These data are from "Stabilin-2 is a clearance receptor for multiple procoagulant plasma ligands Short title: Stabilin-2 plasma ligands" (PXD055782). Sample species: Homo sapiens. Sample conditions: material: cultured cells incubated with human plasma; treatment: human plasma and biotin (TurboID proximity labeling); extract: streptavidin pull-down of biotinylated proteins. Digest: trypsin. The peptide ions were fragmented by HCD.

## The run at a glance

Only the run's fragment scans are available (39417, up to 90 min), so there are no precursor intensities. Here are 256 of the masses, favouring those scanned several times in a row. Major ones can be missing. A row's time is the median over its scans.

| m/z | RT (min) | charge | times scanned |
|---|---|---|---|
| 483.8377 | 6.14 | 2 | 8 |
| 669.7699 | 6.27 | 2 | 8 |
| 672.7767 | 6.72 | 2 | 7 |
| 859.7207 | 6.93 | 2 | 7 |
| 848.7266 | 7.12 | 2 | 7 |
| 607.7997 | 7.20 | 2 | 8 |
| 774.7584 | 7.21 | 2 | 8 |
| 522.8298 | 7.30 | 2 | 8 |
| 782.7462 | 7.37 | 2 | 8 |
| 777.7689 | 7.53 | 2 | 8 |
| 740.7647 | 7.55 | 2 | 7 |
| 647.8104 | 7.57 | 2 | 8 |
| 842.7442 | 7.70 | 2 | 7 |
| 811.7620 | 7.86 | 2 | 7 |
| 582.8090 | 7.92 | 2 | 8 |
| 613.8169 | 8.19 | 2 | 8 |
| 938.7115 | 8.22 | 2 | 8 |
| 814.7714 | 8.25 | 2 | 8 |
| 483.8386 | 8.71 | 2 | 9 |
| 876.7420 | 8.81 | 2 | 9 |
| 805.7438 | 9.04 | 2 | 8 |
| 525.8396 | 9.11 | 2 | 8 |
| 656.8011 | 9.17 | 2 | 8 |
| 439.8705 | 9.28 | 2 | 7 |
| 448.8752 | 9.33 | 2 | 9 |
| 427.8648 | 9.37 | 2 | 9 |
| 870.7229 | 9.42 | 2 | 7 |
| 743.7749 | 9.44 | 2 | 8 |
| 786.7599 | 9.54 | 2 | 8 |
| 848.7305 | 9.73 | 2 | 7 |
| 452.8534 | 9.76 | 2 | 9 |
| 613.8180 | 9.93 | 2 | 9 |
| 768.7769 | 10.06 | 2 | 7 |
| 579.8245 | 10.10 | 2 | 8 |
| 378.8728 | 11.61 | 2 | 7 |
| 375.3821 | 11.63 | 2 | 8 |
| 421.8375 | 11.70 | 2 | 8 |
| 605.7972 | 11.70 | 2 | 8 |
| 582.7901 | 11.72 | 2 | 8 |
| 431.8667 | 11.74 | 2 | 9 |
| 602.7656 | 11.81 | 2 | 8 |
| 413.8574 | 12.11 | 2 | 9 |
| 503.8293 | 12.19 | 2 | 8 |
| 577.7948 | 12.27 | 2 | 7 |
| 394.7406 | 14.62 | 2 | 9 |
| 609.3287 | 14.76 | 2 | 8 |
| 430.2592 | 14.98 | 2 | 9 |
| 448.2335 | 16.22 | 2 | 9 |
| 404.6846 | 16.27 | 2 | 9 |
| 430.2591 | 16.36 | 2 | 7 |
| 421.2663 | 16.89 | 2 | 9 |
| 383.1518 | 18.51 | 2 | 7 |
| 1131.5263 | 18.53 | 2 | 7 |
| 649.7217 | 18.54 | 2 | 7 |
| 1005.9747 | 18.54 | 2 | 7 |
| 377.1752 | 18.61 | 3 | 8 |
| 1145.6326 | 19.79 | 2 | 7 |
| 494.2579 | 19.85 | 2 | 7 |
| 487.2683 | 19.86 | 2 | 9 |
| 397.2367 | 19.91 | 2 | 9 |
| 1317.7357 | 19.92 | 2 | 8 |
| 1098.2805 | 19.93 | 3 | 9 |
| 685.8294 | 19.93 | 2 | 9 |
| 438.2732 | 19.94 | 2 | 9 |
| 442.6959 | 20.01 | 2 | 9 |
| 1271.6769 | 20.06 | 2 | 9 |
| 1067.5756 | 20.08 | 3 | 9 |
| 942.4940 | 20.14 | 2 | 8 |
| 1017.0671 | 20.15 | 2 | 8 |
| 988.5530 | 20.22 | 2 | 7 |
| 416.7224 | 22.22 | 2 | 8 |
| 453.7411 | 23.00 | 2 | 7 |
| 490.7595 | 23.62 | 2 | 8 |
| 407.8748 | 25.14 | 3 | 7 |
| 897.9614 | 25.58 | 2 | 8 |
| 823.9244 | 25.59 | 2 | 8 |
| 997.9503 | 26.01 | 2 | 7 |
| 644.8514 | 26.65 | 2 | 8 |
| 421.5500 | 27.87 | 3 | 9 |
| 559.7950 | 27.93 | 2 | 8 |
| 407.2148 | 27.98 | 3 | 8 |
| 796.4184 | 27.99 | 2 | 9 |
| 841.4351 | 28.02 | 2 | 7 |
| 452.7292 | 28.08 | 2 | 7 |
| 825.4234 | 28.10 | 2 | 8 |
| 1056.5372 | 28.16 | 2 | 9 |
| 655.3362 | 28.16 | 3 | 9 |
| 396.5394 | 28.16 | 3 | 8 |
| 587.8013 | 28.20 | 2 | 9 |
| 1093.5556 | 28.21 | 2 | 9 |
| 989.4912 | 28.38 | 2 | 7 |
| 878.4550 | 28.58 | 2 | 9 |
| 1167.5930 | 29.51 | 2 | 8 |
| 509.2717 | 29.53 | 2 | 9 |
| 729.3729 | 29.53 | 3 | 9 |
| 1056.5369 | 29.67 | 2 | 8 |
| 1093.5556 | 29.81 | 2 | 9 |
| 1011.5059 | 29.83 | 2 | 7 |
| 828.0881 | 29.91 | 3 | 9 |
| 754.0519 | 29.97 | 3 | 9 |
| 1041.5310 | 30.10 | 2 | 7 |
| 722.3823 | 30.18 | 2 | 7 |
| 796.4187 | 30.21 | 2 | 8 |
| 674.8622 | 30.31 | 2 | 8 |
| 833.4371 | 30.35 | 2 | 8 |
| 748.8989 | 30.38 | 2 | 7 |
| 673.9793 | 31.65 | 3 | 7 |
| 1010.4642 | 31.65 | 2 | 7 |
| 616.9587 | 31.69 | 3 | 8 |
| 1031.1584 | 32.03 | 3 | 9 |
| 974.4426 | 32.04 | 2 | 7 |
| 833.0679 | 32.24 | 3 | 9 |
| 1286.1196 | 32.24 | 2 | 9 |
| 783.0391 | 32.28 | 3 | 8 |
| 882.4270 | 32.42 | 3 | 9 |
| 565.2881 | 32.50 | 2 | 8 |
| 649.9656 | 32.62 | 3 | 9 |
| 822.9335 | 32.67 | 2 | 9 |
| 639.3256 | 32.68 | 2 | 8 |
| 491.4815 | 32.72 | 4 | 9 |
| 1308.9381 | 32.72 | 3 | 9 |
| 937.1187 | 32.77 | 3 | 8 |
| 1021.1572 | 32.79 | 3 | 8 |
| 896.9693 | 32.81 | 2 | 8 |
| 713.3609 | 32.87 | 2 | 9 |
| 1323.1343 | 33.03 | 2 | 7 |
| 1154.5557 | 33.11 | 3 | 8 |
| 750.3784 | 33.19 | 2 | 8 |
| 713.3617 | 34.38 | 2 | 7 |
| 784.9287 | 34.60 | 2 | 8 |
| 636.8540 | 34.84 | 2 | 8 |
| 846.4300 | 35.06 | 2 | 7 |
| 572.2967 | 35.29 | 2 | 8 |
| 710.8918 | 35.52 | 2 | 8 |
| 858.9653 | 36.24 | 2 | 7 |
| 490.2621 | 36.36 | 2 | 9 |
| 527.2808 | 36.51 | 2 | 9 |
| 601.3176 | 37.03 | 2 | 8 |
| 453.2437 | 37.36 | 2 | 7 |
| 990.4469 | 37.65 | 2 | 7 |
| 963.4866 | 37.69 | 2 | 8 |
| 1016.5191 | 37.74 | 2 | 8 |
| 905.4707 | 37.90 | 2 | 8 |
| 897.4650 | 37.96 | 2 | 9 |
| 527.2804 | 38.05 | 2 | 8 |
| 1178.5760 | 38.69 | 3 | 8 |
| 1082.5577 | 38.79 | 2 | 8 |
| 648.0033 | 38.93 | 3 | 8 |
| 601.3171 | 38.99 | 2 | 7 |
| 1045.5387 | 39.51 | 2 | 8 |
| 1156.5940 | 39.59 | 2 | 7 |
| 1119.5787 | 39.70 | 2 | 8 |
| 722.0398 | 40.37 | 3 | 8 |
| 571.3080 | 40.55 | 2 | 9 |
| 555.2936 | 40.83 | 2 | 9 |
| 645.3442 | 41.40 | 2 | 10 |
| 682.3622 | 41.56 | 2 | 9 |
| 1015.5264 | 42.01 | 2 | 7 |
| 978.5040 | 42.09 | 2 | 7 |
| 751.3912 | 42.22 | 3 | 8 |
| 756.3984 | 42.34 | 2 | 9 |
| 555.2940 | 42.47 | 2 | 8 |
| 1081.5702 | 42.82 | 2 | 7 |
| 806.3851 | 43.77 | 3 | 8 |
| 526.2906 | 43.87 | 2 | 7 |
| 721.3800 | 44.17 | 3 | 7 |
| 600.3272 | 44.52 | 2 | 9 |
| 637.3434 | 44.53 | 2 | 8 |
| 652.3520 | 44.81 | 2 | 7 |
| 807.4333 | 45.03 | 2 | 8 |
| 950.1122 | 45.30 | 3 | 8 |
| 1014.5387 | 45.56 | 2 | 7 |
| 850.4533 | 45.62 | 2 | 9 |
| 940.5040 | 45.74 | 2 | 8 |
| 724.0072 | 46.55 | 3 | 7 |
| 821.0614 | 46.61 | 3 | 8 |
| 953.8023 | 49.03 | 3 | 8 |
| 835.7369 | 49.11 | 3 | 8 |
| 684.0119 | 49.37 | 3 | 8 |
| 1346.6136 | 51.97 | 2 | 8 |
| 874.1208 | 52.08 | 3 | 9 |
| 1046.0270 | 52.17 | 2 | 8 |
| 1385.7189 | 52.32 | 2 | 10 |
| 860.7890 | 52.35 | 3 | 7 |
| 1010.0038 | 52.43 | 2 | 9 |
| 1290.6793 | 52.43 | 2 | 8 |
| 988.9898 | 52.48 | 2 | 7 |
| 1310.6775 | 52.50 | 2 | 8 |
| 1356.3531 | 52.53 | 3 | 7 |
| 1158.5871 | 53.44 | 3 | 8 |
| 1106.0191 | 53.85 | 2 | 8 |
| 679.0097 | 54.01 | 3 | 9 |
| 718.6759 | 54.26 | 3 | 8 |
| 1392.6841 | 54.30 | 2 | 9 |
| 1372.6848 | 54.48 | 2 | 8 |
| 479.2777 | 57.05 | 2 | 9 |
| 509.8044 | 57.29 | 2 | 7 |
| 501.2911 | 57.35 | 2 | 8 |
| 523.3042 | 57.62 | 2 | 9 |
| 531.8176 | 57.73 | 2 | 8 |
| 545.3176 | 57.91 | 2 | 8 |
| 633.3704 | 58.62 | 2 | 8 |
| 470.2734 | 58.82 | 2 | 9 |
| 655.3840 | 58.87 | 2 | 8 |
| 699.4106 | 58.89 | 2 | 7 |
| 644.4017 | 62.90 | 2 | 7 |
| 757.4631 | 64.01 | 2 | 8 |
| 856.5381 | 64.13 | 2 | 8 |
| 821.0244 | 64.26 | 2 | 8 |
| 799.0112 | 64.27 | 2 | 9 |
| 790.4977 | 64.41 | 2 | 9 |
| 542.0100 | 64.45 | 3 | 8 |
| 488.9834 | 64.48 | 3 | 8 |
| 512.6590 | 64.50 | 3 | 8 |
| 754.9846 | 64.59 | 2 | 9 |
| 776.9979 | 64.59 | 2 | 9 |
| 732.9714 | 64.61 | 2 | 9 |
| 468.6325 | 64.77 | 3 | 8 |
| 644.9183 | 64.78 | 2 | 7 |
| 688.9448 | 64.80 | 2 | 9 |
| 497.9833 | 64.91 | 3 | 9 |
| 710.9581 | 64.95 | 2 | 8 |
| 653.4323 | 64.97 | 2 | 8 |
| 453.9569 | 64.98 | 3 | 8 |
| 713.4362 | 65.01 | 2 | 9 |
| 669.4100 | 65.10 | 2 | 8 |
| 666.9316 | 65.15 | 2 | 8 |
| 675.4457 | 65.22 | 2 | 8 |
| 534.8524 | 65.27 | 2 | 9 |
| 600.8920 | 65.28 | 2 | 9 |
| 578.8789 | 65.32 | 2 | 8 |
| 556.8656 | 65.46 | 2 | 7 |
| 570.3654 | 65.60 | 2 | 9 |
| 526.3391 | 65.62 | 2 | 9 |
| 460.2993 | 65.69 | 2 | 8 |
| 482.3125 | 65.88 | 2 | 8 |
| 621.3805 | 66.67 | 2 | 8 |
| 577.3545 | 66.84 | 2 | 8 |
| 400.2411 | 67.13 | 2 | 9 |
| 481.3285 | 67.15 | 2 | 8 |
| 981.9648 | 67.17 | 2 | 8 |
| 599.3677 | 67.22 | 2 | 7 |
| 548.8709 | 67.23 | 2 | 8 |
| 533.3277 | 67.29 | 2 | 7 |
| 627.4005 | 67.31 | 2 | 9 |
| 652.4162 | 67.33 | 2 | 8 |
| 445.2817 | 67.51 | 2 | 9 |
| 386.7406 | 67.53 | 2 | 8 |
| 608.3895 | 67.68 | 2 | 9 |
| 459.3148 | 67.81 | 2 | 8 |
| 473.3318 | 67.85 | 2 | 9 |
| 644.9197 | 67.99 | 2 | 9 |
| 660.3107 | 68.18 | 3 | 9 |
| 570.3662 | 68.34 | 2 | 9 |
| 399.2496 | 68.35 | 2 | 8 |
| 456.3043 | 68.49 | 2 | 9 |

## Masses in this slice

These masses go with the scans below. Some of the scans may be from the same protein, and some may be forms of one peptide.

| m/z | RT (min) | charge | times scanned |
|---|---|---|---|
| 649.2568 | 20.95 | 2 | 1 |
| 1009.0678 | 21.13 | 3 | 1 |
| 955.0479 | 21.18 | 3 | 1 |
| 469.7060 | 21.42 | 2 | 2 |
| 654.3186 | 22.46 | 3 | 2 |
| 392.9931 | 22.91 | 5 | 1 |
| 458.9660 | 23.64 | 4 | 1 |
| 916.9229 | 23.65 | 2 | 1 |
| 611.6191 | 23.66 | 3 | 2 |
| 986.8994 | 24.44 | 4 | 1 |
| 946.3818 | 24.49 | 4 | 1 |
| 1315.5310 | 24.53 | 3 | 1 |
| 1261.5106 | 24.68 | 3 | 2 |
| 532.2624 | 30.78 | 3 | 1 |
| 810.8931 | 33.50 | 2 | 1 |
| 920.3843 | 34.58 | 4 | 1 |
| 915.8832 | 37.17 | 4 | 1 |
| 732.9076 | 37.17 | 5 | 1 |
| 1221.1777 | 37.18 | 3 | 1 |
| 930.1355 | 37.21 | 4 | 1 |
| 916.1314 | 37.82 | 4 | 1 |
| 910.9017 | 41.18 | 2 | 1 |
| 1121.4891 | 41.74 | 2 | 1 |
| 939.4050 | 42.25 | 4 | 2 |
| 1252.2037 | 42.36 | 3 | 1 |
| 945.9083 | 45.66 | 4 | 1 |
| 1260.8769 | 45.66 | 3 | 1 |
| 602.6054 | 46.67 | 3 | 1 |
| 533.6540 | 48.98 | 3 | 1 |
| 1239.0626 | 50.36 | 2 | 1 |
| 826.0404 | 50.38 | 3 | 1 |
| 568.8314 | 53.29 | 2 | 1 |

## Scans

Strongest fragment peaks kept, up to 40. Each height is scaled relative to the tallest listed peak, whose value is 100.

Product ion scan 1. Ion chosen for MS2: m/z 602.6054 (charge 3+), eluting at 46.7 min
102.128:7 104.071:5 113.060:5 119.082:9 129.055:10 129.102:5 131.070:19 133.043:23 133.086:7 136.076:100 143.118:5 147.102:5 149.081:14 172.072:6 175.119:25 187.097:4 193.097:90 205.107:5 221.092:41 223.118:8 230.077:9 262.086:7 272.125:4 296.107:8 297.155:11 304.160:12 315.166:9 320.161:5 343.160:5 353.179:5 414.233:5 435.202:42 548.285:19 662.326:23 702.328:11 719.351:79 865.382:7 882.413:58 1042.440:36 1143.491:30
Peak labels: y1 175.12; y2 304.16; y3 435.20; y4 548.29; y6 719.35; y7 882.41; y8 1042.44; b2 221.09; b3 320.16; y6-17 702.33; y7-17 865.38; a2 193.10; internal GN 172.07; internal GDG 230.08; internal TC[Carbamidomethyl] 262.09; internal VGD 272.13; internal GDGL 343.16; imm C(cam) 133.04; imm Y 136.08
Interpretation: GYVGDGLTC[Carbamidomethyl]YGNIMER with an M+1 precursor
Match confidence: high, 99%
Protein: Stabilin-2 (STAB2, Q8WWQ8)

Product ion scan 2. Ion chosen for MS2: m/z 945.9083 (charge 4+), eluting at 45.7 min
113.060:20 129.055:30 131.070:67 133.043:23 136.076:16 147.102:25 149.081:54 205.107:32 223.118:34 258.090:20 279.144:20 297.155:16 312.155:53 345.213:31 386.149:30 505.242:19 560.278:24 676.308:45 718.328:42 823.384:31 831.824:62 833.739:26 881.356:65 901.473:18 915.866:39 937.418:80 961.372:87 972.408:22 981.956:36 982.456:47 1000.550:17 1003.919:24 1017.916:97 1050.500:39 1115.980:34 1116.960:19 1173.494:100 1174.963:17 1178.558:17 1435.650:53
Peak labels: no assignments
Interpretation: no peptide assigned

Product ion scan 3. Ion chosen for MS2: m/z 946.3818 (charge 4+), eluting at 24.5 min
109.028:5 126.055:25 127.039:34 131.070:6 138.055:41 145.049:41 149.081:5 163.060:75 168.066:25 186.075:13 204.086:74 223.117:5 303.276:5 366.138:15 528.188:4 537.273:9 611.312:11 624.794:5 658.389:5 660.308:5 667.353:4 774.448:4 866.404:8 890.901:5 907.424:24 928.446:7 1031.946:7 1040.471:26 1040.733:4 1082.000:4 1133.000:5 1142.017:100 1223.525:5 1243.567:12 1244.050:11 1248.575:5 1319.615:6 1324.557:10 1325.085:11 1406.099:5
Peak labels: y10 1248.58; y10(2+) 624.79; y11 1319.62; y11(2+) 660.31; y15(2+) 890.90; b12 1243.57; HexNAc fragment oxonium 138.06; HexNAc-2H2O oxonium 168.07; HexNAc-H2O oxonium 186.08; HexNAc oxonium 204.09; HexHexNAc oxonium 366.14; Hex2HexNAc oxonium 528.19; Y0(2+) 1040.47; Y1(2+) 1142.02; Y3(2+) 1324.56
Interpretation: NAN[Glycan:HexNAc2Hex8]C[Carbamidomethyl]TTVAPGRTEC[Carbamidomethyl]IC[Carbamidomethyl]QK
Match confidence: fairly high, 90%
Protein: Stabilin-2 (STAB2, Q8WWQ8)

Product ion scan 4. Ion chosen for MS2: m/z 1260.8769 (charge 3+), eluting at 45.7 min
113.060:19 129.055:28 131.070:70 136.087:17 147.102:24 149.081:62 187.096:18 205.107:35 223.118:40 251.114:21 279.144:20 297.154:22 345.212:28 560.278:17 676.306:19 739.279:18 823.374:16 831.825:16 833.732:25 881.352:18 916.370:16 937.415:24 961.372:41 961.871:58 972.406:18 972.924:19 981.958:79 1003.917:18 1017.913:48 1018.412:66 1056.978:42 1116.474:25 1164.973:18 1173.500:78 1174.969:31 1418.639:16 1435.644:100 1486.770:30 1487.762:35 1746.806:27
Peak labels: no assignments
Interpretation: unidentified

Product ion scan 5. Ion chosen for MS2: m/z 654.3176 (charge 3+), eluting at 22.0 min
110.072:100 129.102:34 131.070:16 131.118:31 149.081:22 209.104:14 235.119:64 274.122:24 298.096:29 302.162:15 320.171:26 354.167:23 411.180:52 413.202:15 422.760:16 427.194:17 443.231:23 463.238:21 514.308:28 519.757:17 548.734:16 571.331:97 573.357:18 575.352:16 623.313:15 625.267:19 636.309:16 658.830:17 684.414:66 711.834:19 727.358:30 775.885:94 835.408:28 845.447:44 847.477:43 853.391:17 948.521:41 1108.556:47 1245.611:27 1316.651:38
Peak labels: no assignments
Interpretation: unknown

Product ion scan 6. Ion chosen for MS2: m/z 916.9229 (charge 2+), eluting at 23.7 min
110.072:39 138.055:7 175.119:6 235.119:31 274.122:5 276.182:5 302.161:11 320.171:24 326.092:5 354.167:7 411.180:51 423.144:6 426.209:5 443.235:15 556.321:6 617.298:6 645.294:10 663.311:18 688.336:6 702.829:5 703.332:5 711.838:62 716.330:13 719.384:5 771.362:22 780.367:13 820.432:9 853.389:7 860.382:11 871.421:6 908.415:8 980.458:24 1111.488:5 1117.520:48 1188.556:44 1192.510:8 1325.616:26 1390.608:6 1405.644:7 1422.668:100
Peak labels: y1 175.12; y4 443.24; y5 556.32; y6 719.38; y7 820.43; y8 980.46; y9 1117.52; y10 1188.56; y11 1325.62; y11(2+) 663.31; y12 1422.67; y12(2+) 711.84; y13(2+) 780.37; y14(2+) 860.38; b2 274.12; b3 411.18; b5 645.29; b6 716.33; b7 853.39; b11 1390.61; y4-17 426.21; y12-17 1405.64; y12-18(2+) 702.83; y13-18(2+) 771.36; a5 617.30; a6 688.34; p-17(2+) 908.42; internal HP 235.12; imm H 110.07; y12-18(2+) isotope 703.33
Interpretation: IC[Carbamidomethyl]HPHAHC[Carbamidomethyl]TYLGPNR
Match confidence: high, 99%
Protein: Stabilin-2 (STAB2, Q8WWQ8)

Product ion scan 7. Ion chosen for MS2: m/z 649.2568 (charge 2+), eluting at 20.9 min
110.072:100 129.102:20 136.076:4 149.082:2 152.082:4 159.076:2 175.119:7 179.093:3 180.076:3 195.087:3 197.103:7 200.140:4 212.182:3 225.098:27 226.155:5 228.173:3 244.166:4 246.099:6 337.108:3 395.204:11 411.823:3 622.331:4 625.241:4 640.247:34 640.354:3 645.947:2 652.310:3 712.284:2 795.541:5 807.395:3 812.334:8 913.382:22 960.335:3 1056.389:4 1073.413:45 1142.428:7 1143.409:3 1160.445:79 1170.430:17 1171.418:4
Peak labels: y1 175.12; y3 395.20; y5 652.31; y6 812.33; y7 913.38; y8 1073.41; y9 1160.45; b2 225.10; b8 960.34; y8-17 1056.39; y9-18 1142.43; y9-17 1143.41; a2 197.10; p-18(2+) 640.25; imm H 110.07; imm Y 136.08
Interpretation: HSC[Carbamidomethyl]TC[Carbamidomethyl]QEGYR
Match confidence: high, 99%
Protein: Stabilin-2 (STAB2, Q8WWQ8)

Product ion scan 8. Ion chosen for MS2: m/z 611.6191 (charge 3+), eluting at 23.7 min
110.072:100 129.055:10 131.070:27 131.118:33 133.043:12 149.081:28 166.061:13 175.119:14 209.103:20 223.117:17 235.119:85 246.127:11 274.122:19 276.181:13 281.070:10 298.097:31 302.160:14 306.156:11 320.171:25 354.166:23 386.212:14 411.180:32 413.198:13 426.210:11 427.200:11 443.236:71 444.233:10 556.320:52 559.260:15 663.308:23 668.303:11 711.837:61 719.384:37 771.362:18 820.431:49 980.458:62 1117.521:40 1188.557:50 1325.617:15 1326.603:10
Same neutral mass as scan 6, at another charge and at about the same time. Recurring here: scan 6's y6, y7, y8, y9, y10, y11, y11(2+) and y12(2+).
Peak labels: y1 175.12; y3 386.21; y4 443.24; y5 556.32; y6 719.38; y7 820.43; y8 980.46; y9 1117.52; y9(2+) 559.26; y10 1188.56; y11 1325.62; y11(2+) 663.31; y12(2+) 711.84; b2 274.12; b3 411.18; b7(2+) 427.20; y4-17 426.21; y13-18(2+) 771.36; a2 246.13; internal HA 209.10; internal HP 235.12; internal C[Carbamidomethyl]H 298.10; internal PHA 306.16; imm H 110.07; imm C(cam) 133.04
Interpretation: IC[Carbamidomethyl]HPHAHC[Carbamidomethyl]TYLGPNR
Match confidence: high, 99%
Protein: Stabilin-2 (STAB2, Q8WWQ8)

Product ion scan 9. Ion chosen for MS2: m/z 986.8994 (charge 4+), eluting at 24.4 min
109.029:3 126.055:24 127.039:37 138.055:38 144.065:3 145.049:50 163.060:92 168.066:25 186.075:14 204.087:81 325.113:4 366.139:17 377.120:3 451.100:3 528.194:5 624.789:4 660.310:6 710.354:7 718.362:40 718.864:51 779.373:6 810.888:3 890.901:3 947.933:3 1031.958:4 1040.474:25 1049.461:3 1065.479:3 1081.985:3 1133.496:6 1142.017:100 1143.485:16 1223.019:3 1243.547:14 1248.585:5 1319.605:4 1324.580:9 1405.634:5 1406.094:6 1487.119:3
Peak labels: y10 1248.59; y10(2+) 624.79; y11 1319.61; y11(2+) 660.31; y14(2+) 810.89; y15(2+) 890.90; y16(2+) 947.93; HexNAc fragment oxonium 138.06; HexNAc fragment oxonium 144.07; HexNAc-2H2O oxonium 168.07; HexNAc-H2O oxonium 186.08; HexNAc oxonium 204.09; HexHexNAc oxonium 366.14; Hex2HexNAc oxonium 528.19; Y0(2+) 1040.47; Y2(2+) 1243.55; Y3(2+) 1324.58
Interpretation: NAN[Glycan:HexNAc2Hex9]C[Carbamidomethyl]TTVAPGRTEC[Carbamidomethyl]IC[Carbamidomethyl]QK
Match confidence: fairly high, 90%
Protein: Stabilin-2 (STAB2, Q8WWQ8)

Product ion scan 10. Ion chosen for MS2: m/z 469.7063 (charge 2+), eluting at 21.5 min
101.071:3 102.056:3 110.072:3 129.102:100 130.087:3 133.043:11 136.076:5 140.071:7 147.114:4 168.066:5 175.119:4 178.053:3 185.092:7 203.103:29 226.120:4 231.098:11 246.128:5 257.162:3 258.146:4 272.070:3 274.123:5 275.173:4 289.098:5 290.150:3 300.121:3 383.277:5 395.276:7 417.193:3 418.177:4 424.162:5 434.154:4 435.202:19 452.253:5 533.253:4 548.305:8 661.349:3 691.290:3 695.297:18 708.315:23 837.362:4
Peak labels: y1 147.11; y2 275.17; y3 435.20; y5 708.32; y6 837.36; b2 231.10; y1-18 129.10; y1-17 130.09; y2-18 257.16; y2-17 258.15; y3-18 417.19; y3-17 418.18; y5-17 691.29; a2 203.10; internal C[Carbamidomethyl]IC[Carbamidomethyl] 434.15; imm Q 101.07; imm E 102.06; imm C(cam) 133.04
Interpretation: TEC[Carbamidomethyl]IC[Carbamidomethyl]QK
Match confidence: high, 99%
Protein: Stabilin-2 (STAB2, Q8WWQ8)

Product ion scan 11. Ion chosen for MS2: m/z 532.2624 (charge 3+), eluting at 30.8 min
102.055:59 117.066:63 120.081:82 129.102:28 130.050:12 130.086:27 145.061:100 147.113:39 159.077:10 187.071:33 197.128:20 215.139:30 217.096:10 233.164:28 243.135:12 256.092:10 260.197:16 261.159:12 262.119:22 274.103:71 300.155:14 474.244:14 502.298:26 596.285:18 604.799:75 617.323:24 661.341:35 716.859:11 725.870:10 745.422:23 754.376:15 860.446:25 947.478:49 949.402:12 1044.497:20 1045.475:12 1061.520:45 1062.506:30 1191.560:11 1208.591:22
Peak labels: y1 147.11; y2 260.20; y4 502.30; y5 617.32; y6 745.42; y7 860.45; y8 947.48; y8(2+) 474.24; y9 1061.52; y10 1208.59; y10(2+) 604.80; y11(2+) 661.34; y13(2+) 754.38; b2 145.06; b3 274.10; y1-18 129.10; y1-17 130.09; y9-17 1044.50; y10-17 1191.56; y10-17(2+) 596.29; y12-18(2+) 716.86; b3-18 256.09; a2 117.07; internal GE-28 159.08; internal GE 187.07; internal EI-28 215.14; internal IF-28 233.16; internal EI 243.14; internal IF 261.16; internal FN 262.12; internal GEI 300.16; imm E 102.06; imm F 120.08
Interpretation: SGEIFNSDKDNQIK
Match confidence: high, 99%
Protein: Stabilin-2 (STAB2, Q8WWQ8)

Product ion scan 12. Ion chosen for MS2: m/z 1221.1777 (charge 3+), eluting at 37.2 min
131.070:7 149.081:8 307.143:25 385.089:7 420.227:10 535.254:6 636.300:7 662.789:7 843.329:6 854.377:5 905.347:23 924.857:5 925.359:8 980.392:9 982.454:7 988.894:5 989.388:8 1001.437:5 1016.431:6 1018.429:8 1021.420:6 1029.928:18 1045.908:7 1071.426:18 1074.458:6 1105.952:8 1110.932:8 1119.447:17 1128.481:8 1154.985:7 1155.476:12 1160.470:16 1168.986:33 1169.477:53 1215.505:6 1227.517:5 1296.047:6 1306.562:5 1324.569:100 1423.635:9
Peak labels: y2 307.14; y3 420.23; y4 535.25; y5 636.30; y7 854.38; y9 1071.43; y11 1227.52; y12 1324.57; y12(2+) 662.79; y13 1423.64; b14(2+) 843.33; b15(2+) 924.86; b16(2+) 988.89; b17(2+) 1045.91; b18(2+) 1119.45; b19(2+) 1168.99; y12-18 1306.56; b18-17(2+) 1110.93; b19-17(2+) 1160.47; b15(2+) isotope 925.36; b16(2+) isotope 989.39
Interpretation: YDGPGQSHC[Carbamidomethyl]EC[Carbamidomethyl]KEHYQNFVPGVGC[Carbamidomethyl]SMTDIC[Carbamidomethyl]K with an M+1 precursor
Match confidence: fairly high, 90%
Protein: Stabilin-2 (STAB2, Q8WWQ8)

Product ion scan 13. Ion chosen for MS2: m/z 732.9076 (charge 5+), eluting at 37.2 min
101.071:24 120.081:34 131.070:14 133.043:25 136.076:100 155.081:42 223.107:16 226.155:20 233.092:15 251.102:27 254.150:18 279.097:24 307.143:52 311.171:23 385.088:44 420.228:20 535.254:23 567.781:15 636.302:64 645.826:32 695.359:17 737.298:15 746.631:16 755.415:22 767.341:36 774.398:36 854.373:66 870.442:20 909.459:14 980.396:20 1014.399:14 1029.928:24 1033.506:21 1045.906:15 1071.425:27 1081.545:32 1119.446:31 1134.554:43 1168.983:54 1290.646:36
Peak labels: y2 307.14; y3 420.23; y4 535.25; y5 636.30; y6 767.34; y7 854.37; y8 1014.40; y9 1071.43; b2 279.10; b17(2+) 1045.91; b18(2+) 1119.45; b18(3+) 746.63; b19(2+) 1168.98; a2 251.10; internal GP 155.08; internal VPG 254.15; internal PGVG 311.17; imm Q 101.07; imm F 120.08; imm C(cam) 133.04; imm Y 136.08
Interpretation: YDGPGQSHC[Carbamidomethyl]EC[Carbamidomethyl]KEHYQNFVPGVGC[Carbamidomethyl]SMTDIC[Carbamidomethyl]K
Match confidence: fairly high, 90%
Protein: Stabilin-2 (STAB2, Q8WWQ8)
Further peaks fit a co-eluting peptide: YSQGNVSAVGVTYDGHTALTR (3+), giving y7 755.42; y8 870.44; y9 1033.51; y10 1134.55; y12 1290.65

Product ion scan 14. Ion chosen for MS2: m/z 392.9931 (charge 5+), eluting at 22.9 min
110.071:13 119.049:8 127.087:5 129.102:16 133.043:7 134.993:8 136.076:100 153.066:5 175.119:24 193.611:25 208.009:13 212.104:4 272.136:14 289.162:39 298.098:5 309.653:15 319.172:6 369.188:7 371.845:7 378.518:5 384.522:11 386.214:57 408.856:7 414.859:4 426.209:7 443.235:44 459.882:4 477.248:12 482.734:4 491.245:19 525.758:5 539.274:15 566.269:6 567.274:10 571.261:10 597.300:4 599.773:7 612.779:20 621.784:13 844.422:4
Against scan 8, the neutral mass is about 128.09 Da heavier. Recurring here: that scan's y1, y3 and y4. Shifted by that mass, divided by the ion's charge: that scan's b3 to 539.27 (b4 here), b7(2+) to 491.25 (b8(2+) here).
Peak labels: y1 175.12; y2 289.16; y3 386.21; y3(2+) 193.61; y4 443.24; b4 539.27; b7 844.42; b8(2+) 491.25; b9(2+) 571.26; b10(2+) 621.78; b10(3+) 414.86; y2-17 272.14; y3-17 369.19; y4-17 426.21; b8-17(2+) 482.73; b10-18(2+) 612.78; internal PN 212.10; internal C[Carbamidomethyl]H 298.10; imm H 110.07; imm C(cam) 133.04; imm Y 136.08
Interpretation: KIC[Carbamidomethyl]HPHAHC[Carbamidomethyl]TYLGPNR
Match confidence: high, 99%
Protein: Stabilin-2 (STAB2, Q8WWQ8)

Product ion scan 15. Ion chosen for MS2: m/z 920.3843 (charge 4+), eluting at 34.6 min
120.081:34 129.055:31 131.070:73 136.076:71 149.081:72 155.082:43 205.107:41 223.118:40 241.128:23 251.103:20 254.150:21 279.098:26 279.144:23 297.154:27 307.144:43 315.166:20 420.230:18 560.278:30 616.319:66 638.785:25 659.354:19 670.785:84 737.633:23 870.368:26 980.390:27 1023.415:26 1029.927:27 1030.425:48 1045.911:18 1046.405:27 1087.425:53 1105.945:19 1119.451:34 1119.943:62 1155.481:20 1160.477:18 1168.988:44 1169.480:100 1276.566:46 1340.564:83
Peak labels: y2 307.14; y3 420.23; y7 870.37; y9 1087.43; y12 1340.56; y12(2+) 670.79; b2 279.10; b17(2+) 1045.91; b18(2+) 1119.45; b19(2+) 1168.99; y10-17 1169.48; y12-64 1276.57; y12-64(2+) 638.79; b19-17(2+) 1160.48; a2 251.10; internal GP 155.08; internal VPG 254.15; imm F 120.08; imm Y 136.08; b17(2+) isotope 1046.41; b18(2+) isotope 1119.94
Interpretation: YDGPGQSHC[Carbamidomethyl]EC[Carbamidomethyl]KEHYQNFVPGVGC[Carbamidomethyl]SM[Oxidation]TDIC[Carbamidomethyl]K with an M+2 precursor
Match confidence: fairly high, 85%
Protein: Stabilin-2 (STAB2, Q8WWQ8)

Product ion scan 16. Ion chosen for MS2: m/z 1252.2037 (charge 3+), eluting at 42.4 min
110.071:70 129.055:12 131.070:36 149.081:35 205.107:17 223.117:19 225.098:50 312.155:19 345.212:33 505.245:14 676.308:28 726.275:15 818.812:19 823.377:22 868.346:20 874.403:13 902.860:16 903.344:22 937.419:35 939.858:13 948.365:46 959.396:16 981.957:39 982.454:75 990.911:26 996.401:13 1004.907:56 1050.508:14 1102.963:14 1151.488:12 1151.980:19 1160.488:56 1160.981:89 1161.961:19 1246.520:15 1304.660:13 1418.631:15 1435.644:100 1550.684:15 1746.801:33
Peak labels: y3 345.21; y4 505.25; y6 676.31; y7 823.38; y8 937.42; y9 1050.51; y12 1435.64; y13 1550.68; y15 1746.80; b2 225.10; b12(2+) 726.28; b14(2+) 818.81; b15(2+) 868.35; b16(2+) 948.37; b17(2+) 1004.91; b19(2+) 1102.96; b20(2+) 1160.49; y12-17 1418.63; b16-17(2+) 939.86; b17-17(2+) 996.40; b20-18(2+) 1151.49; b20-17(2+) 1151.98; p-17(3+) 1246.52; internal PVD 312.16; imm H 110.07; b20(2+) isotope 1160.98
Interpretation: HSC[Carbamidomethyl]TC[Carbamidomethyl]QEGYRGDGQVC[Carbamidomethyl]LPVDPC[Carbamidomethyl]QINFGNC[Carbamidomethyl]PTK
Match confidence: fairly high, 90%
Protein: Stabilin-2 (STAB2, Q8WWQ8)

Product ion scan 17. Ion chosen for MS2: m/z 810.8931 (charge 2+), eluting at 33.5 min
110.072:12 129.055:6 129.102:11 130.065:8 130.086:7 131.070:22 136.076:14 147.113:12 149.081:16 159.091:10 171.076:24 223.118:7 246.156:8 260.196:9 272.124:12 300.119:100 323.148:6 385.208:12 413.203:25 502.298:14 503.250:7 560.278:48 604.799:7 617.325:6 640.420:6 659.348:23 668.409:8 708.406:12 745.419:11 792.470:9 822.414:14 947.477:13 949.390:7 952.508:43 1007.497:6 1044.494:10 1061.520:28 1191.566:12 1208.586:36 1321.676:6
Against scan 11, this peptide measures about 26.01 Da heavier. The peaks in common include that scan's y2, y4, y5, y6, y8, y9, y10 and y10(2+).
Peak labels: y1 147.11; y2 260.20; y4 502.30; y5 617.33; y6 745.42; y8 947.48; y9 1061.52; y10 1208.59; y10(2+) 604.80; y11 1321.68; b2 171.08; b3 300.12; b4 413.20; y1-18 129.10; y1-17 130.09; y9-17 1044.49; y10-17 1191.57; a3 272.12; a4 385.21
Interpretation: [Delta:H(2)C(2)]-SGEIFNSDKDNQIK
Match confidence: fairly high, 85%
Protein: Stabilin-2 (STAB2, Q8WWQ8)

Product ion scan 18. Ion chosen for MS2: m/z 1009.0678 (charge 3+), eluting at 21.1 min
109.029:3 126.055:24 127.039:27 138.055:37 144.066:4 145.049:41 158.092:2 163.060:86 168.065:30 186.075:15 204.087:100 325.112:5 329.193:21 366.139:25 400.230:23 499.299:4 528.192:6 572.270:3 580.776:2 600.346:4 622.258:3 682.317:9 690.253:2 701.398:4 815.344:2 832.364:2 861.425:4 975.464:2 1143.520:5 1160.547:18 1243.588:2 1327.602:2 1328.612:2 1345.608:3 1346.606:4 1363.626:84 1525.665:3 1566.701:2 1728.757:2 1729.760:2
Peak labels: y3 329.19; y4 400.23; y5 499.30; y6 600.35; y7 701.40; y8 861.43; y9 975.46; b8 832.36; a2 158.09; HexNAc fragment oxonium 138.06; HexNAc fragment oxonium 144.07; HexNAc-2H2O oxonium 168.07; HexNAc-H2O oxonium 186.08; HexNAc oxonium 204.09; HexHexNAc oxonium 366.14; Hex2HexNAc oxonium 528.19; Y0(2+) 580.78; Y1(2+) 682.32; Y0 1160.55; Y1 1363.63; Y2 1566.70; Y3 1728.76; Y3 isotope 1729.76
Interpretation: NAN[Glycan:HexNAc2Hex9]C[Carbamidomethyl]TTVAPGR
Match confidence: fairly high, 90%
Protein: Stabilin-2 (STAB2, Q8WWQ8)

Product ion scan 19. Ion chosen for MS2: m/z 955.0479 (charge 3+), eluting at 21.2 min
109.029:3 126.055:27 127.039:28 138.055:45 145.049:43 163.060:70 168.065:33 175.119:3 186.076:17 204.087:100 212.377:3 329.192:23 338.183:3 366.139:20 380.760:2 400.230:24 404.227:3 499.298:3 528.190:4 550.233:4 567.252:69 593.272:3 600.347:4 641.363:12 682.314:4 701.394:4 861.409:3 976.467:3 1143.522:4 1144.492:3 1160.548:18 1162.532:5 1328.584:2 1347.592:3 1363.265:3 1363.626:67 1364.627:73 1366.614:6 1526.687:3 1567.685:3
Peak labels: y1 175.12; y3 329.19; y4 400.23; y5 499.30; y6 600.35; y7 701.39; HexNAc fragment oxonium 138.06; HexNAc-2H2O oxonium 168.07; HexNAc-H2O oxonium 186.08; HexNAc oxonium 204.09; HexHexNAc oxonium 366.14; Hex2HexNAc oxonium 528.19; Y1(2+) 682.31; Y0 1160.55; Y1 1363.63; Y1 isotope 1364.63
Interpretation: NAN[Glycan:HexNAc2Hex8]C[Carbamidomethyl]TTVAPGR
Match confidence: fairly high, 90%
Protein: Stabilin-2 (STAB2, Q8WWQ8)

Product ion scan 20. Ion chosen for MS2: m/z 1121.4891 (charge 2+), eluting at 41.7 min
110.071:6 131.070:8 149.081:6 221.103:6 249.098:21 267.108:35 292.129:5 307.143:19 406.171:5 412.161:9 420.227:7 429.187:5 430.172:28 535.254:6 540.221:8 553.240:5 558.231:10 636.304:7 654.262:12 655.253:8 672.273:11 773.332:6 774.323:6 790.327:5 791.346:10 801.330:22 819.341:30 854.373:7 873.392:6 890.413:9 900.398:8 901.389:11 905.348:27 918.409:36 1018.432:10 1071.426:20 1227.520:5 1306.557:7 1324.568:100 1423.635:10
Relative to scan 13, the neutral mass is about 1418.54 Da lighter. Shared peaks include scan 13's y2, y3, y4, y5, y7 and y9.
Peak labels: y2 307.14; y3 420.23; y4 535.25; y5 636.30; y7 854.37; y9 1071.43; y11 1227.52; y12 1324.57; y13 1423.64; b2 267.11; b3 430.17; b4 558.23; b5 672.27; b6 819.34; b7 918.41; y12-18 1306.56; b2-18 249.10; b3-18 412.16; b4-18 540.22; b5-18 654.26; b5-17 655.25; b6-18 801.33; b7-18 900.40; b7-17 901.39; a6 791.35; a7 890.41; internal YQ 292.13; internal YQN 406.17; internal HYQ 429.19; internal YQNF 553.24; imm H 110.07
Interpretation: EHYQNFVPGVGC[Carbamidomethyl]SMTDIC[Carbamidomethyl]K
Match confidence: high, 99%
Protein: Stabilin-2 (STAB2, Q8WWQ8)

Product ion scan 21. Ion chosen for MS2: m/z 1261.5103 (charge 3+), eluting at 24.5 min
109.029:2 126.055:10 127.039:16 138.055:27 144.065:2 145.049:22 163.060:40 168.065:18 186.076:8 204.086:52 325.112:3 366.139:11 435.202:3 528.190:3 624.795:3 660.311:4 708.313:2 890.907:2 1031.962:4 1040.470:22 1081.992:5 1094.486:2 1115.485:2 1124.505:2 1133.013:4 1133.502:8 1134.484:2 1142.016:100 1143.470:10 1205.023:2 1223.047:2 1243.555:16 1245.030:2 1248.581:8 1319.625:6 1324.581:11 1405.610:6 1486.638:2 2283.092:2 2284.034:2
Peak labels: y3 435.20; y5 708.31; y10 1248.58; y10(2+) 624.80; y11 1319.63; y11(2+) 660.31; y15(2+) 890.91; HexNAc fragment oxonium 138.06; HexNAc fragment oxonium 144.07; HexNAc-2H2O oxonium 168.07; HexNAc-H2O oxonium 186.08; HexNAc oxonium 204.09; HexHexNAc oxonium 366.14; Hex2HexNAc oxonium 528.19; Y0(2+) 1040.47; Y1(2+) 1142.02; Y2(2+) 1243.56; Y3(2+) 1324.58; Y4(2+) 1405.61; Y5(2+) 1486.64
Interpretation: NAN[Glycan:HexNAc2Hex8]C[Carbamidomethyl]TTVAPGRTEC[Carbamidomethyl]IC[Carbamidomethyl]QK
Match confidence: fairly high, 90%
Protein: Stabilin-2 (STAB2, Q8WWQ8)

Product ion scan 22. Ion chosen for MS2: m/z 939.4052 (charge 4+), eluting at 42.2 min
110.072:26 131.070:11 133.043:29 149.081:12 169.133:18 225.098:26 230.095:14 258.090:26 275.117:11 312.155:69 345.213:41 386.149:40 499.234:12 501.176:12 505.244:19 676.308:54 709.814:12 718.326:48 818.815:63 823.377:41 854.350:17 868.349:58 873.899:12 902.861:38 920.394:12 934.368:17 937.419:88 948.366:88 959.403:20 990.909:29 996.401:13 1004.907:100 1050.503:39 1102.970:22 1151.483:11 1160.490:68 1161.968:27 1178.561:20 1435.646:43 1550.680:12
Same neutral mass as scan 16, in a different charge state and at about the same time. Recurring here: that scan's y3, y4, y6, y7, y8, y9, y12 and y13.
Peak labels: y3 345.21; y4 505.24; y6 676.31; y7 823.38; y8 937.42; y9 1050.50; y10 1178.56; y12 1435.65; y12(2+) 718.33; y13 1550.68; y15(2+) 873.90; b2 225.10; b14(2+) 818.82; b15(2+) 868.35; b16(2+) 948.37; b17(2+) 1004.91; b19(2+) 1102.97; b20(2+) 1160.49; y8-17 920.39; y12-17(2+) 709.81; b17-17(2+) 996.40; b20-18(2+) 1151.48; internal PC[Carbamidomethyl]-28 230.10; internal PC[Carbamidomethyl] 258.09; internal PVD 312.16; internal PC[Carbamidomethyl]Q 386.15; internal PC[Carbamidomethyl]QI 499.23; internal DPC[Carbamidomethyl]Q 501.18; imm H 110.07; imm C(cam) 133.04
Interpretation: HSC[Carbamidomethyl]TC[Carbamidomethyl]QEGYRGDGQVC[Carbamidomethyl]LPVDPC[Carbamidomethyl]QINFGNC[Carbamidomethyl]PTK
Match confidence: fairly high, 90%
Protein: Stabilin-2 (STAB2, Q8WWQ8)

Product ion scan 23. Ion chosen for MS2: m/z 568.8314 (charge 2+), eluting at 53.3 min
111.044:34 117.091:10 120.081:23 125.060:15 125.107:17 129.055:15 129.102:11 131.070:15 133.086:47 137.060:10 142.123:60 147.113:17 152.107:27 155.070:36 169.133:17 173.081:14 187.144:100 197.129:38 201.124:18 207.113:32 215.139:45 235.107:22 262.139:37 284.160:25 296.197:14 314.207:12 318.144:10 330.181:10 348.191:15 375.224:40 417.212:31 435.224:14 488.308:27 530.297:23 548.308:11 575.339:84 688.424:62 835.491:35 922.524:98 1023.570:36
Peak labels: y1 147.11; y2 262.14; y3 375.22; y4 488.31; y5 575.34; y6 688.42; y7 835.49; y8 922.52; y9 1023.57; b2 215.14; y1-18 129.10; b2-18 197.13; b3-18 284.16; a2 187.14; internal IS 201.12; internal SF-28 207.11; internal SF 235.11; internal ISL-18 296.20; internal ISL 314.21; internal SFI-18 330.18; internal SFI 348.19; internal SFIS 435.22; imm F 120.08
Interpretation: LTSFISLLDK
Match confidence: high, 99%
Protein: Stabilin-2 (STAB2, Q8WWQ8)

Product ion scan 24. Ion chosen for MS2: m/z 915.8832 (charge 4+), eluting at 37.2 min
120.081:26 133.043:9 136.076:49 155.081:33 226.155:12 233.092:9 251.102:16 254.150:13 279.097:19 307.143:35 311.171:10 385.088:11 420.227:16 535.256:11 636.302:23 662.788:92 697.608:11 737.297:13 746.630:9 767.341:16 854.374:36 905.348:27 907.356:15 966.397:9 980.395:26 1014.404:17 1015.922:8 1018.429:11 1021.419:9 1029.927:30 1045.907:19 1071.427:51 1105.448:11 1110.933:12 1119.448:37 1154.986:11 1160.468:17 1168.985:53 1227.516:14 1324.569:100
Same neutral mass as scan 13, at another charge and at about the same time. The peaks in common include that scan's y2, y3, y4, y5, y6, y7, y8 and y9.
Peak labels: y2 307.14; y3 420.23; y4 535.26; y5 636.30; y6 767.34; y7 854.37; y8 1014.40; y9 1071.43; y11 1227.52; y12 1324.57; y12(2+) 662.79; b2 279.10; b17(2+) 1045.91; b17(3+) 697.61; b18(2+) 1119.45; b18(3+) 746.63; b19(2+) 1168.99; b18-17(2+) 1110.93; b19-17(2+) 1160.47; a2 251.10; internal GP 155.08; internal VPG 254.15; internal PGVG 311.17; imm F 120.08; imm C(cam) 133.04; imm Y 136.08
Interpretation: YDGPGQSHC[Carbamidomethyl]EC[Carbamidomethyl]KEHYQNFVPGVGC[Carbamidomethyl]SMTDIC[Carbamidomethyl]K
Match confidence: fairly high, 90%
Protein: Stabilin-2 (STAB2, Q8WWQ8)

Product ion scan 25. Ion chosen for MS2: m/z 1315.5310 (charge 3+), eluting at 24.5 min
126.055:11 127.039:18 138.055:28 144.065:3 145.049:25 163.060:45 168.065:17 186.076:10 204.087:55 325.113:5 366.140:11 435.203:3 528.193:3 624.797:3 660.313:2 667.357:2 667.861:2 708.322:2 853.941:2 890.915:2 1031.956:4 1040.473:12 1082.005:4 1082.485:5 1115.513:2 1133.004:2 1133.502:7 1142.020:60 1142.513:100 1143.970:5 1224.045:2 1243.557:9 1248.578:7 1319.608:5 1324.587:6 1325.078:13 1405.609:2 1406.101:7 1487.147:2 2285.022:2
Peak labels: y3 435.20; y5 708.32; y10 1248.58; y10(2+) 624.80; y11 1319.61; y11(2+) 660.31; y15(2+) 890.92; y9-18 1133.50; HexNAc fragment oxonium 138.06; HexNAc fragment oxonium 144.07; HexNAc-2H2O oxonium 168.07; HexNAc-H2O oxonium 186.08; HexNAc oxonium 204.09; HexHexNAc oxonium 366.14; Hex2HexNAc oxonium 528.19; Y0(2+) 1040.47; Y1(2+) 1142.02; Y2(2+) 1243.56; Y3(2+) 1324.59; Y4(2+) 1405.61; Y1(2+) isotope 1142.51; Y3(2+) isotope 1325.08; Y4(2+) isotope 1406.10
Interpretation: NAN[Glycan:HexNAc2Hex9]C[Carbamidomethyl]TTVAPGRTEC[Carbamidomethyl]IC[Carbamidomethyl]QK
Match confidence: fairly high, 90%
Protein: Stabilin-2 (STAB2, Q8WWQ8)

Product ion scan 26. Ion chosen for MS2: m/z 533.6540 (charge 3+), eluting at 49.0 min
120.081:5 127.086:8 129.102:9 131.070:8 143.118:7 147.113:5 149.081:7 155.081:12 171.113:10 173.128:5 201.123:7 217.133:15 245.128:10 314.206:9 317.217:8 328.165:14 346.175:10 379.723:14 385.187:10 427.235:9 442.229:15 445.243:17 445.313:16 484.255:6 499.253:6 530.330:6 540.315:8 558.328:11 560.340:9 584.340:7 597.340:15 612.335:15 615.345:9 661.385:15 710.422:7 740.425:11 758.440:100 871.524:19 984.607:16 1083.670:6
Peak labels: y1 147.11; y3 317.22; y4 445.31; y5 560.34; y6 661.39; y7 758.44; y7(2+) 379.72; y8 871.52; y9 984.61; y10 1083.67; b2 171.11; b6 615.35; y1-18 129.10; y7-18 740.43; b6-18 597.34; b7-18 710.42; a2 143.12; internal GP-28 127.09; internal GP 155.08; internal TV-28 173.13; internal TV 201.12; internal PF-28 217.13; internal PF 245.13; internal TVL 314.21; internal PFT-18 328.17; internal PFT 346.18; internal PTDK 442.23; internal PFTV 445.24; internal PTDKG 499.25; internal PFTVL 558.33; internal PTDKGL 612.34; imm F 120.08
Interpretation: LGPFTVLLPTDKGLK
Match confidence: high, 99%
Protein: Stabilin-2 (STAB2, Q8WWQ8)

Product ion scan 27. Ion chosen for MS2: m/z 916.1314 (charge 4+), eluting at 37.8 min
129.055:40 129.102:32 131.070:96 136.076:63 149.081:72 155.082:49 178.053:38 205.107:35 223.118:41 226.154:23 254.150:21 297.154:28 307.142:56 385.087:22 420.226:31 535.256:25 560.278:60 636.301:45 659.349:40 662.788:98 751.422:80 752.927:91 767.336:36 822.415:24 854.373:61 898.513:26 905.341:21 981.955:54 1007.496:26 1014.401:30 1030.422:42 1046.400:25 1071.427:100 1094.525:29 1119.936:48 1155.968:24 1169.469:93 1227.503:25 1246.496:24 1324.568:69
Peak labels: y2 307.14; y3 420.23; y4 535.26; y5 636.30; y6 767.34; y7 854.37; y8 1014.40; y9 1071.43; y11 1227.50; y12 1324.57; y12(2+) 662.79; b17(2+) 1046.40; b18(2+) 1119.94; b19(2+) 1169.47; b21(2+) 1246.50; y1-18 129.10; internal GP 155.08; internal VPG 254.15; imm Y 136.08
Interpretation: YDGPGQSHC[Carbamidomethyl]EC[Carbamidomethyl]KEHYQN[Deamidated]FVPGVGC[Carbamidomethyl]SMTDIC[Carbamidomethyl]K
Match confidence: low, 45%
Lower-ranked matches: YDGPGQSHC[Carbamidomethyl]EC[Carbamidomethyl]KEHYQ[Deamidated]NFVPGVGC[Carbamidomethyl]SMTDIC[Carbamidomethyl]K - very low, 15%; YDGPGQ[Deamidated]SHC[Carbamidomethyl]EC[Carbamidomethyl]KEHYQNFVPGVGC[Carbamidomethyl]SMTDIC[Carbamidomethyl]K - very low, 15%
The doubt is over which residue is modified.
Protein: Stabilin-2 (STAB2, Q8WWQ8), if the peptide is right

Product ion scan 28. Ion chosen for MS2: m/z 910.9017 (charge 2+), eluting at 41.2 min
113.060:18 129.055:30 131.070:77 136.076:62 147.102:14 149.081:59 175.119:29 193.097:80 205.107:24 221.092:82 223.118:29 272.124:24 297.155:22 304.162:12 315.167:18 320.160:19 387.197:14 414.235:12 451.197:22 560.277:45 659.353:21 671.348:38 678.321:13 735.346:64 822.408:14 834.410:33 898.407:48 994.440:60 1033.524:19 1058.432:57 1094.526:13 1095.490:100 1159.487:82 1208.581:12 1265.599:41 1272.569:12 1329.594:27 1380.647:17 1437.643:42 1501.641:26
Peak labels: y1 175.12; y2 304.16; y3 451.20; y5 678.32; y6 735.35; y7 898.41; y8 1058.43; y9 1159.49; y10 1272.57; y11 1329.59; y13 1501.64; b2 221.09; b3 320.16; y3-64 387.20; y6-64 671.35; y7-64 834.41; y8-64 994.44; y9-64 1095.49; y11-64 1265.60; y13-64 1437.64; a2 193.10; internal VGD 272.12; imm Y 136.08
Interpretation: GYVGDGLTC[Carbamidomethyl]YGNIM[Oxidation]ER
Match confidence: high, 99%
Protein: Stabilin-2 (STAB2, Q8WWQ8)

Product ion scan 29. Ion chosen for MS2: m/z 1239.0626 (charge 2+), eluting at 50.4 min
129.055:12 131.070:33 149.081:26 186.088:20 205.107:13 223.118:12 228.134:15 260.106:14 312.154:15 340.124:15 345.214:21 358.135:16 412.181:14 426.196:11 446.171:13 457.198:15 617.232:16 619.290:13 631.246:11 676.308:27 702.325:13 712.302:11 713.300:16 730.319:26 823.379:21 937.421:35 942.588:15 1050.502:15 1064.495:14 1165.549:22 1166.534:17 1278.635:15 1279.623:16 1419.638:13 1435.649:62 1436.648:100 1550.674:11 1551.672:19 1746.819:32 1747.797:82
Peak labels: y3 345.21; y5 619.29; y6 676.31; y7 823.38; y8 937.42; y9 1050.50; y12 1435.65; y13 1550.67; b4 358.14; b6 617.23; b7 730.32; b4-18 340.12; b7-18 712.30; b7-17 713.30; a7 702.33; internal PVD 312.15; y12 isotope 1436.65; y13 isotope 1551.67
Interpretation: GDGQVC[Carbamidomethyl]LPVDPC[Carbamidomethyl]QINFGNC[Carbamidomethyl]PTK with an M+1 precursor
Match confidence: high, 99%
Protein: Stabilin-2 (STAB2, Q8WWQ8)

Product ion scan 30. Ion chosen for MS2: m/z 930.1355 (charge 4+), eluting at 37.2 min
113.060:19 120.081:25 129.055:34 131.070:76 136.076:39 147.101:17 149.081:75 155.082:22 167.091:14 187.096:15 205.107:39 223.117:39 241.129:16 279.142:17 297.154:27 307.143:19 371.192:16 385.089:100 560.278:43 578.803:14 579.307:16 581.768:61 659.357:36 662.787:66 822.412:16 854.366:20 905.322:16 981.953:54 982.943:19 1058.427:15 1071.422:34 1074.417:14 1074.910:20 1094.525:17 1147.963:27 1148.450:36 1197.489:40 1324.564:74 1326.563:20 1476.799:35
Peak labels: y2 307.14; y7 854.37; y9 1071.42; y12 1324.56; y12(2+) 662.79; b17(2+) 1074.42; b18(2+) 1147.96; b19(2+) 1197.49; imm F 120.08; imm Y 136.08; b17(2+) isotope 1074.91
Interpretation: YDGPGQSHC[Carbamidomethyl]EC[Carbamidomethyl]K[Carbamidomethyl]EHYQNFVPGVGC[Carbamidomethyl]SMTDIC[Carbamidomethyl]K
Match confidence: very low, 10%
Lower-ranked matches: YDGPGQSHC[Carbamidomethyl]EC[Carbamidomethyl]KEH[Carbamidomethyl]YQNFVPGVGC[Carbamidomethyl]SMTDIC[Carbamidomethyl]K - very low, 10%; YDGPGQSH[Carbamidomethyl]C[Carbamidomethyl]EC[Carbamidomethyl]KEHYQNFVPGVGC[Carbamidomethyl]SMTDIC[Carbamidomethyl]K - very low, 10%
The doubt is over which residue is modified.
Protein: Stabilin-2 (STAB2, Q8WWQ8), if the peptide is right

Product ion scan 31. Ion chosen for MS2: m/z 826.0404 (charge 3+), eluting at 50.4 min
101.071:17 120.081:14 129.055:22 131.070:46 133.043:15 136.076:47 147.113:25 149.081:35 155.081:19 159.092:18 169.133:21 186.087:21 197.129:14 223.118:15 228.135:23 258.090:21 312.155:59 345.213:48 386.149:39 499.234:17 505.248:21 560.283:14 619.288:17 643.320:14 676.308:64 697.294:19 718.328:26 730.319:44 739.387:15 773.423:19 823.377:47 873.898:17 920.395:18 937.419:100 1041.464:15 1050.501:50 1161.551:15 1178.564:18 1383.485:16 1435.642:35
Relative to scan 16, the neutral mass is about 1278.49 Da lighter. Shared peaks include scan 16's y3, y4, y6, y7, y8, y9 and y12.
Peak labels: y1 147.11; y3 345.21; y4 505.25; y5 619.29; y6 676.31; y7 823.38; y8 937.42; y9 1050.50; y10 1178.56; y12 1435.64; y12(2+) 718.33; y15(2+) 873.90; b7 730.32; b10 1041.46; y8-17 920.40; internal PV-28 169.13; internal GQ 186.09; internal PV 197.13; internal QV 228.14; internal PC[Carbamidomethyl] 258.09; internal PVD 312.16; internal PC[Carbamidomethyl]Q 386.15; internal PC[Carbamidomethyl]QI 499.23; internal PVDPC[Carbamidomethyl]Q 697.29; imm Q 101.07; imm F 120.08; imm C(cam) 133.04
Interpretation: GDGQVC[Carbamidomethyl]LPVDPC[Carbamidomethyl]QINFGNC[Carbamidomethyl]PTK
Match confidence: high, 99%
Protein: Stabilin-2 (STAB2, Q8WWQ8)

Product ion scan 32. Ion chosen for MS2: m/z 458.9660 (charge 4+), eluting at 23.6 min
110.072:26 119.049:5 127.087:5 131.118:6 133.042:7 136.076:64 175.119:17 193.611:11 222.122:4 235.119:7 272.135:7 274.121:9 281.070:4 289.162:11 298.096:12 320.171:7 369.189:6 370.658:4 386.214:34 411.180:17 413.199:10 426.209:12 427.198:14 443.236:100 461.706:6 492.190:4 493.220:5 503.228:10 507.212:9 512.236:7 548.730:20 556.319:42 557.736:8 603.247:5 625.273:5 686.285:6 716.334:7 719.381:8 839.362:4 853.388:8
The same neutral mass as scan 8, in a different charge state and at about the same time. Shared peaks include scan 8's b2, b3, b7(2+), y1, y3, y4, y5 and y6.
Peak labels: y1 175.12; y2 289.16; y3 386.21; y3(2+) 193.61; y4 443.24; y4(2+) 222.12; y5 556.32; y6 719.38; b2 274.12; b3 411.18; b6 716.33; b7 853.39; b7(2+) 427.20; b8(2+) 507.21; b9(2+) 557.74; y2-17 272.14; y3-17 369.19; y4-17 426.21; b9-18(2+) 548.73; internal HP 235.12; internal C[Carbamidomethyl]H 298.10; internal PHAHC[Carbamidomethyl] 603.25; imm H 110.07; imm C(cam) 133.04; imm Y 136.08
Interpretation: IC[Carbamidomethyl]HPHAHC[Carbamidomethyl]TYLGPNR
Match confidence: high, 99%
Protein: Stabilin-2 (STAB2, Q8WWQ8)

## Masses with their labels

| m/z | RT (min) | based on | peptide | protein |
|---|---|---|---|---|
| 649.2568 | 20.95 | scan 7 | HSC[Carbamidomethyl]TC[Carbamidomethyl]QEGYR | STAB2 |
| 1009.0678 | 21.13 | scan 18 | NAN[Glycan:HexNAc2Hex9]C[Carbamidomethyl]TTVAPGR | STAB2 |
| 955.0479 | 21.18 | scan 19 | NAN[Glycan:HexNAc2Hex8]C[Carbamidomethyl]TTVAPGR | STAB2 |
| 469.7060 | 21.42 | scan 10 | TEC[Carbamidomethyl]IC[Carbamidomethyl]QK | STAB2 |
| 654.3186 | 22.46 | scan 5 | unknown | - |
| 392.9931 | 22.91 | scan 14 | KIC[Carbamidomethyl]HPHAHC[Carbamidomethyl]TYLGPNR | STAB2 |
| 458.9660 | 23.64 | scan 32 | IC[Carbamidomethyl]HPHAHC[Carbamidomethyl]TYLGPNR | STAB2 |
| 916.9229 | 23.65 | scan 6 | IC[Carbamidomethyl]HPHAHC[Carbamidomethyl]TYLGPNR | STAB2 |
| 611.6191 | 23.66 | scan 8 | IC[Carbamidomethyl]HPHAHC[Carbamidomethyl]TYLGPNR | STAB2 |
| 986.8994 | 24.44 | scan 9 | NAN[Glycan:HexNAc2Hex9]C[Carbamidomethyl]TTVAPGRTEC[Carbamidomethyl]IC[Carbamidomethyl]QK | STAB2 |
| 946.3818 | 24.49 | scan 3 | NAN[Glycan:HexNAc2Hex8]C[Carbamidomethyl]TTVAPGRTEC[Carbamidomethyl]IC[Carbamidomethyl]QK | STAB2 |
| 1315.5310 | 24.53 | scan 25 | NAN[Glycan:HexNAc2Hex9]C[Carbamidomethyl]TTVAPGRTEC[Carbamidomethyl]IC[Carbamidomethyl]QK | STAB2 |
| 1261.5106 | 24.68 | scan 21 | NAN[Glycan:HexNAc2Hex8]C[Carbamidomethyl]TTVAPGRTEC[Carbamidomethyl]IC[Carbamidomethyl]QK | STAB2 |
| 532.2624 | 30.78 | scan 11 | SGEIFNSDKDNQIK | STAB2 |
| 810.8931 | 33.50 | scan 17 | [Delta:H(2)C(2)]-SGEIFNSDKDNQIK | STAB2 |
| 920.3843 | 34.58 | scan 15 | YDGPGQSHC[Carbamidomethyl]EC[Carbamidomethyl]KEHYQNFVPGVGC[Carbamidomethyl]SM[Oxidation]TDIC[Carbamidomethyl]K with an M+2 precursor | STAB2 |
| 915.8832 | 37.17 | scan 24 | YDGPGQSHC[Carbamidomethyl]EC[Carbamidomethyl]KEHYQNFVPGVGC[Carbamidomethyl]SMTDIC[Carbamidomethyl]K | STAB2 |
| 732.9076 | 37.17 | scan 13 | YDGPGQSHC[Carbamidomethyl]EC[Carbamidomethyl]KEHYQNFVPGVGC[Carbamidomethyl]SMTDIC[Carbamidomethyl]K | STAB2 |
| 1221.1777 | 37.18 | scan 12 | YDGPGQSHC[Carbamidomethyl]EC[Carbamidomethyl]KEHYQNFVPGVGC[Carbamidomethyl]SMTDIC[Carbamidomethyl]K with an M+1 precursor | STAB2 |
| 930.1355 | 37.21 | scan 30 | YDGPGQSHC[Carbamidomethyl]EC[Carbamidomethyl]K[Carbamidomethyl]EHYQNFVPGVGC[Carbamidomethyl]SMTDIC[Carbamidomethyl]K (only a guess) | STAB2, if the peptide is right |
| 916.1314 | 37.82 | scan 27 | YDGPGQSHC[Carbamidomethyl]EC[Carbamidomethyl]KEHYQN[Deamidated]FVPGVGC[Carbamidomethyl]SMTDIC[Carbamidomethyl]K (only a guess) | STAB2, if the peptide is right |
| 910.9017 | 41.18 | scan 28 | GYVGDGLTC[Carbamidomethyl]YGNIM[Oxidation]ER | STAB2 |
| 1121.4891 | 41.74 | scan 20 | EHYQNFVPGVGC[Carbamidomethyl]SMTDIC[Carbamidomethyl]K | STAB2 |
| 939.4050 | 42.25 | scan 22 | HSC[Carbamidomethyl]TC[Carbamidomethyl]QEGYRGDGQVC[Carbamidomethyl]LPVDPC[Carbamidomethyl]QINFGNC[Carbamidomethyl]PTK | STAB2 |
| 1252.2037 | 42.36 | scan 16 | HSC[Carbamidomethyl]TC[Carbamidomethyl]QEGYRGDGQVC[Carbamidomethyl]LPVDPC[Carbamidomethyl]QINFGNC[Carbamidomethyl]PTK | STAB2 |
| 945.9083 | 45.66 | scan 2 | unknown | - |
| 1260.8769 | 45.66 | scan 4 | unknown | - |
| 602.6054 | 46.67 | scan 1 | GYVGDGLTC[Carbamidomethyl]YGNIMER with an M+1 precursor | STAB2 |
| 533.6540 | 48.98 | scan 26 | LGPFTVLLPTDKGLK | STAB2 |
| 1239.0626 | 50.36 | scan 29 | GDGQVC[Carbamidomethyl]LPVDPC[Carbamidomethyl]QINFGNC[Carbamidomethyl]PTK with an M+1 precursor | STAB2 |
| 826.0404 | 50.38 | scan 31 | GDGQVC[Carbamidomethyl]LPVDPC[Carbamidomethyl]QINFGNC[Carbamidomethyl]PTK | STAB2 |
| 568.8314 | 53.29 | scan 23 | LTSFISLLDK | STAB2 |

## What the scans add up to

- Scans 1, 3, 6, 7, 8, 9, 10, 11, 12, 13, 14, 15, 16, 17, 18, 19, 20, 21, 22, 23, 24, 25, 26, 28, 29, 31 and 32: 14 peptides of Stabilin-2 (STAB2, Q8WWQ8). These scans cover residues 244-291, 297-327, 335-368, 384-393, 402-416 and 461-474 of its 2551 residues. Scans 27 and 30 may belong here too.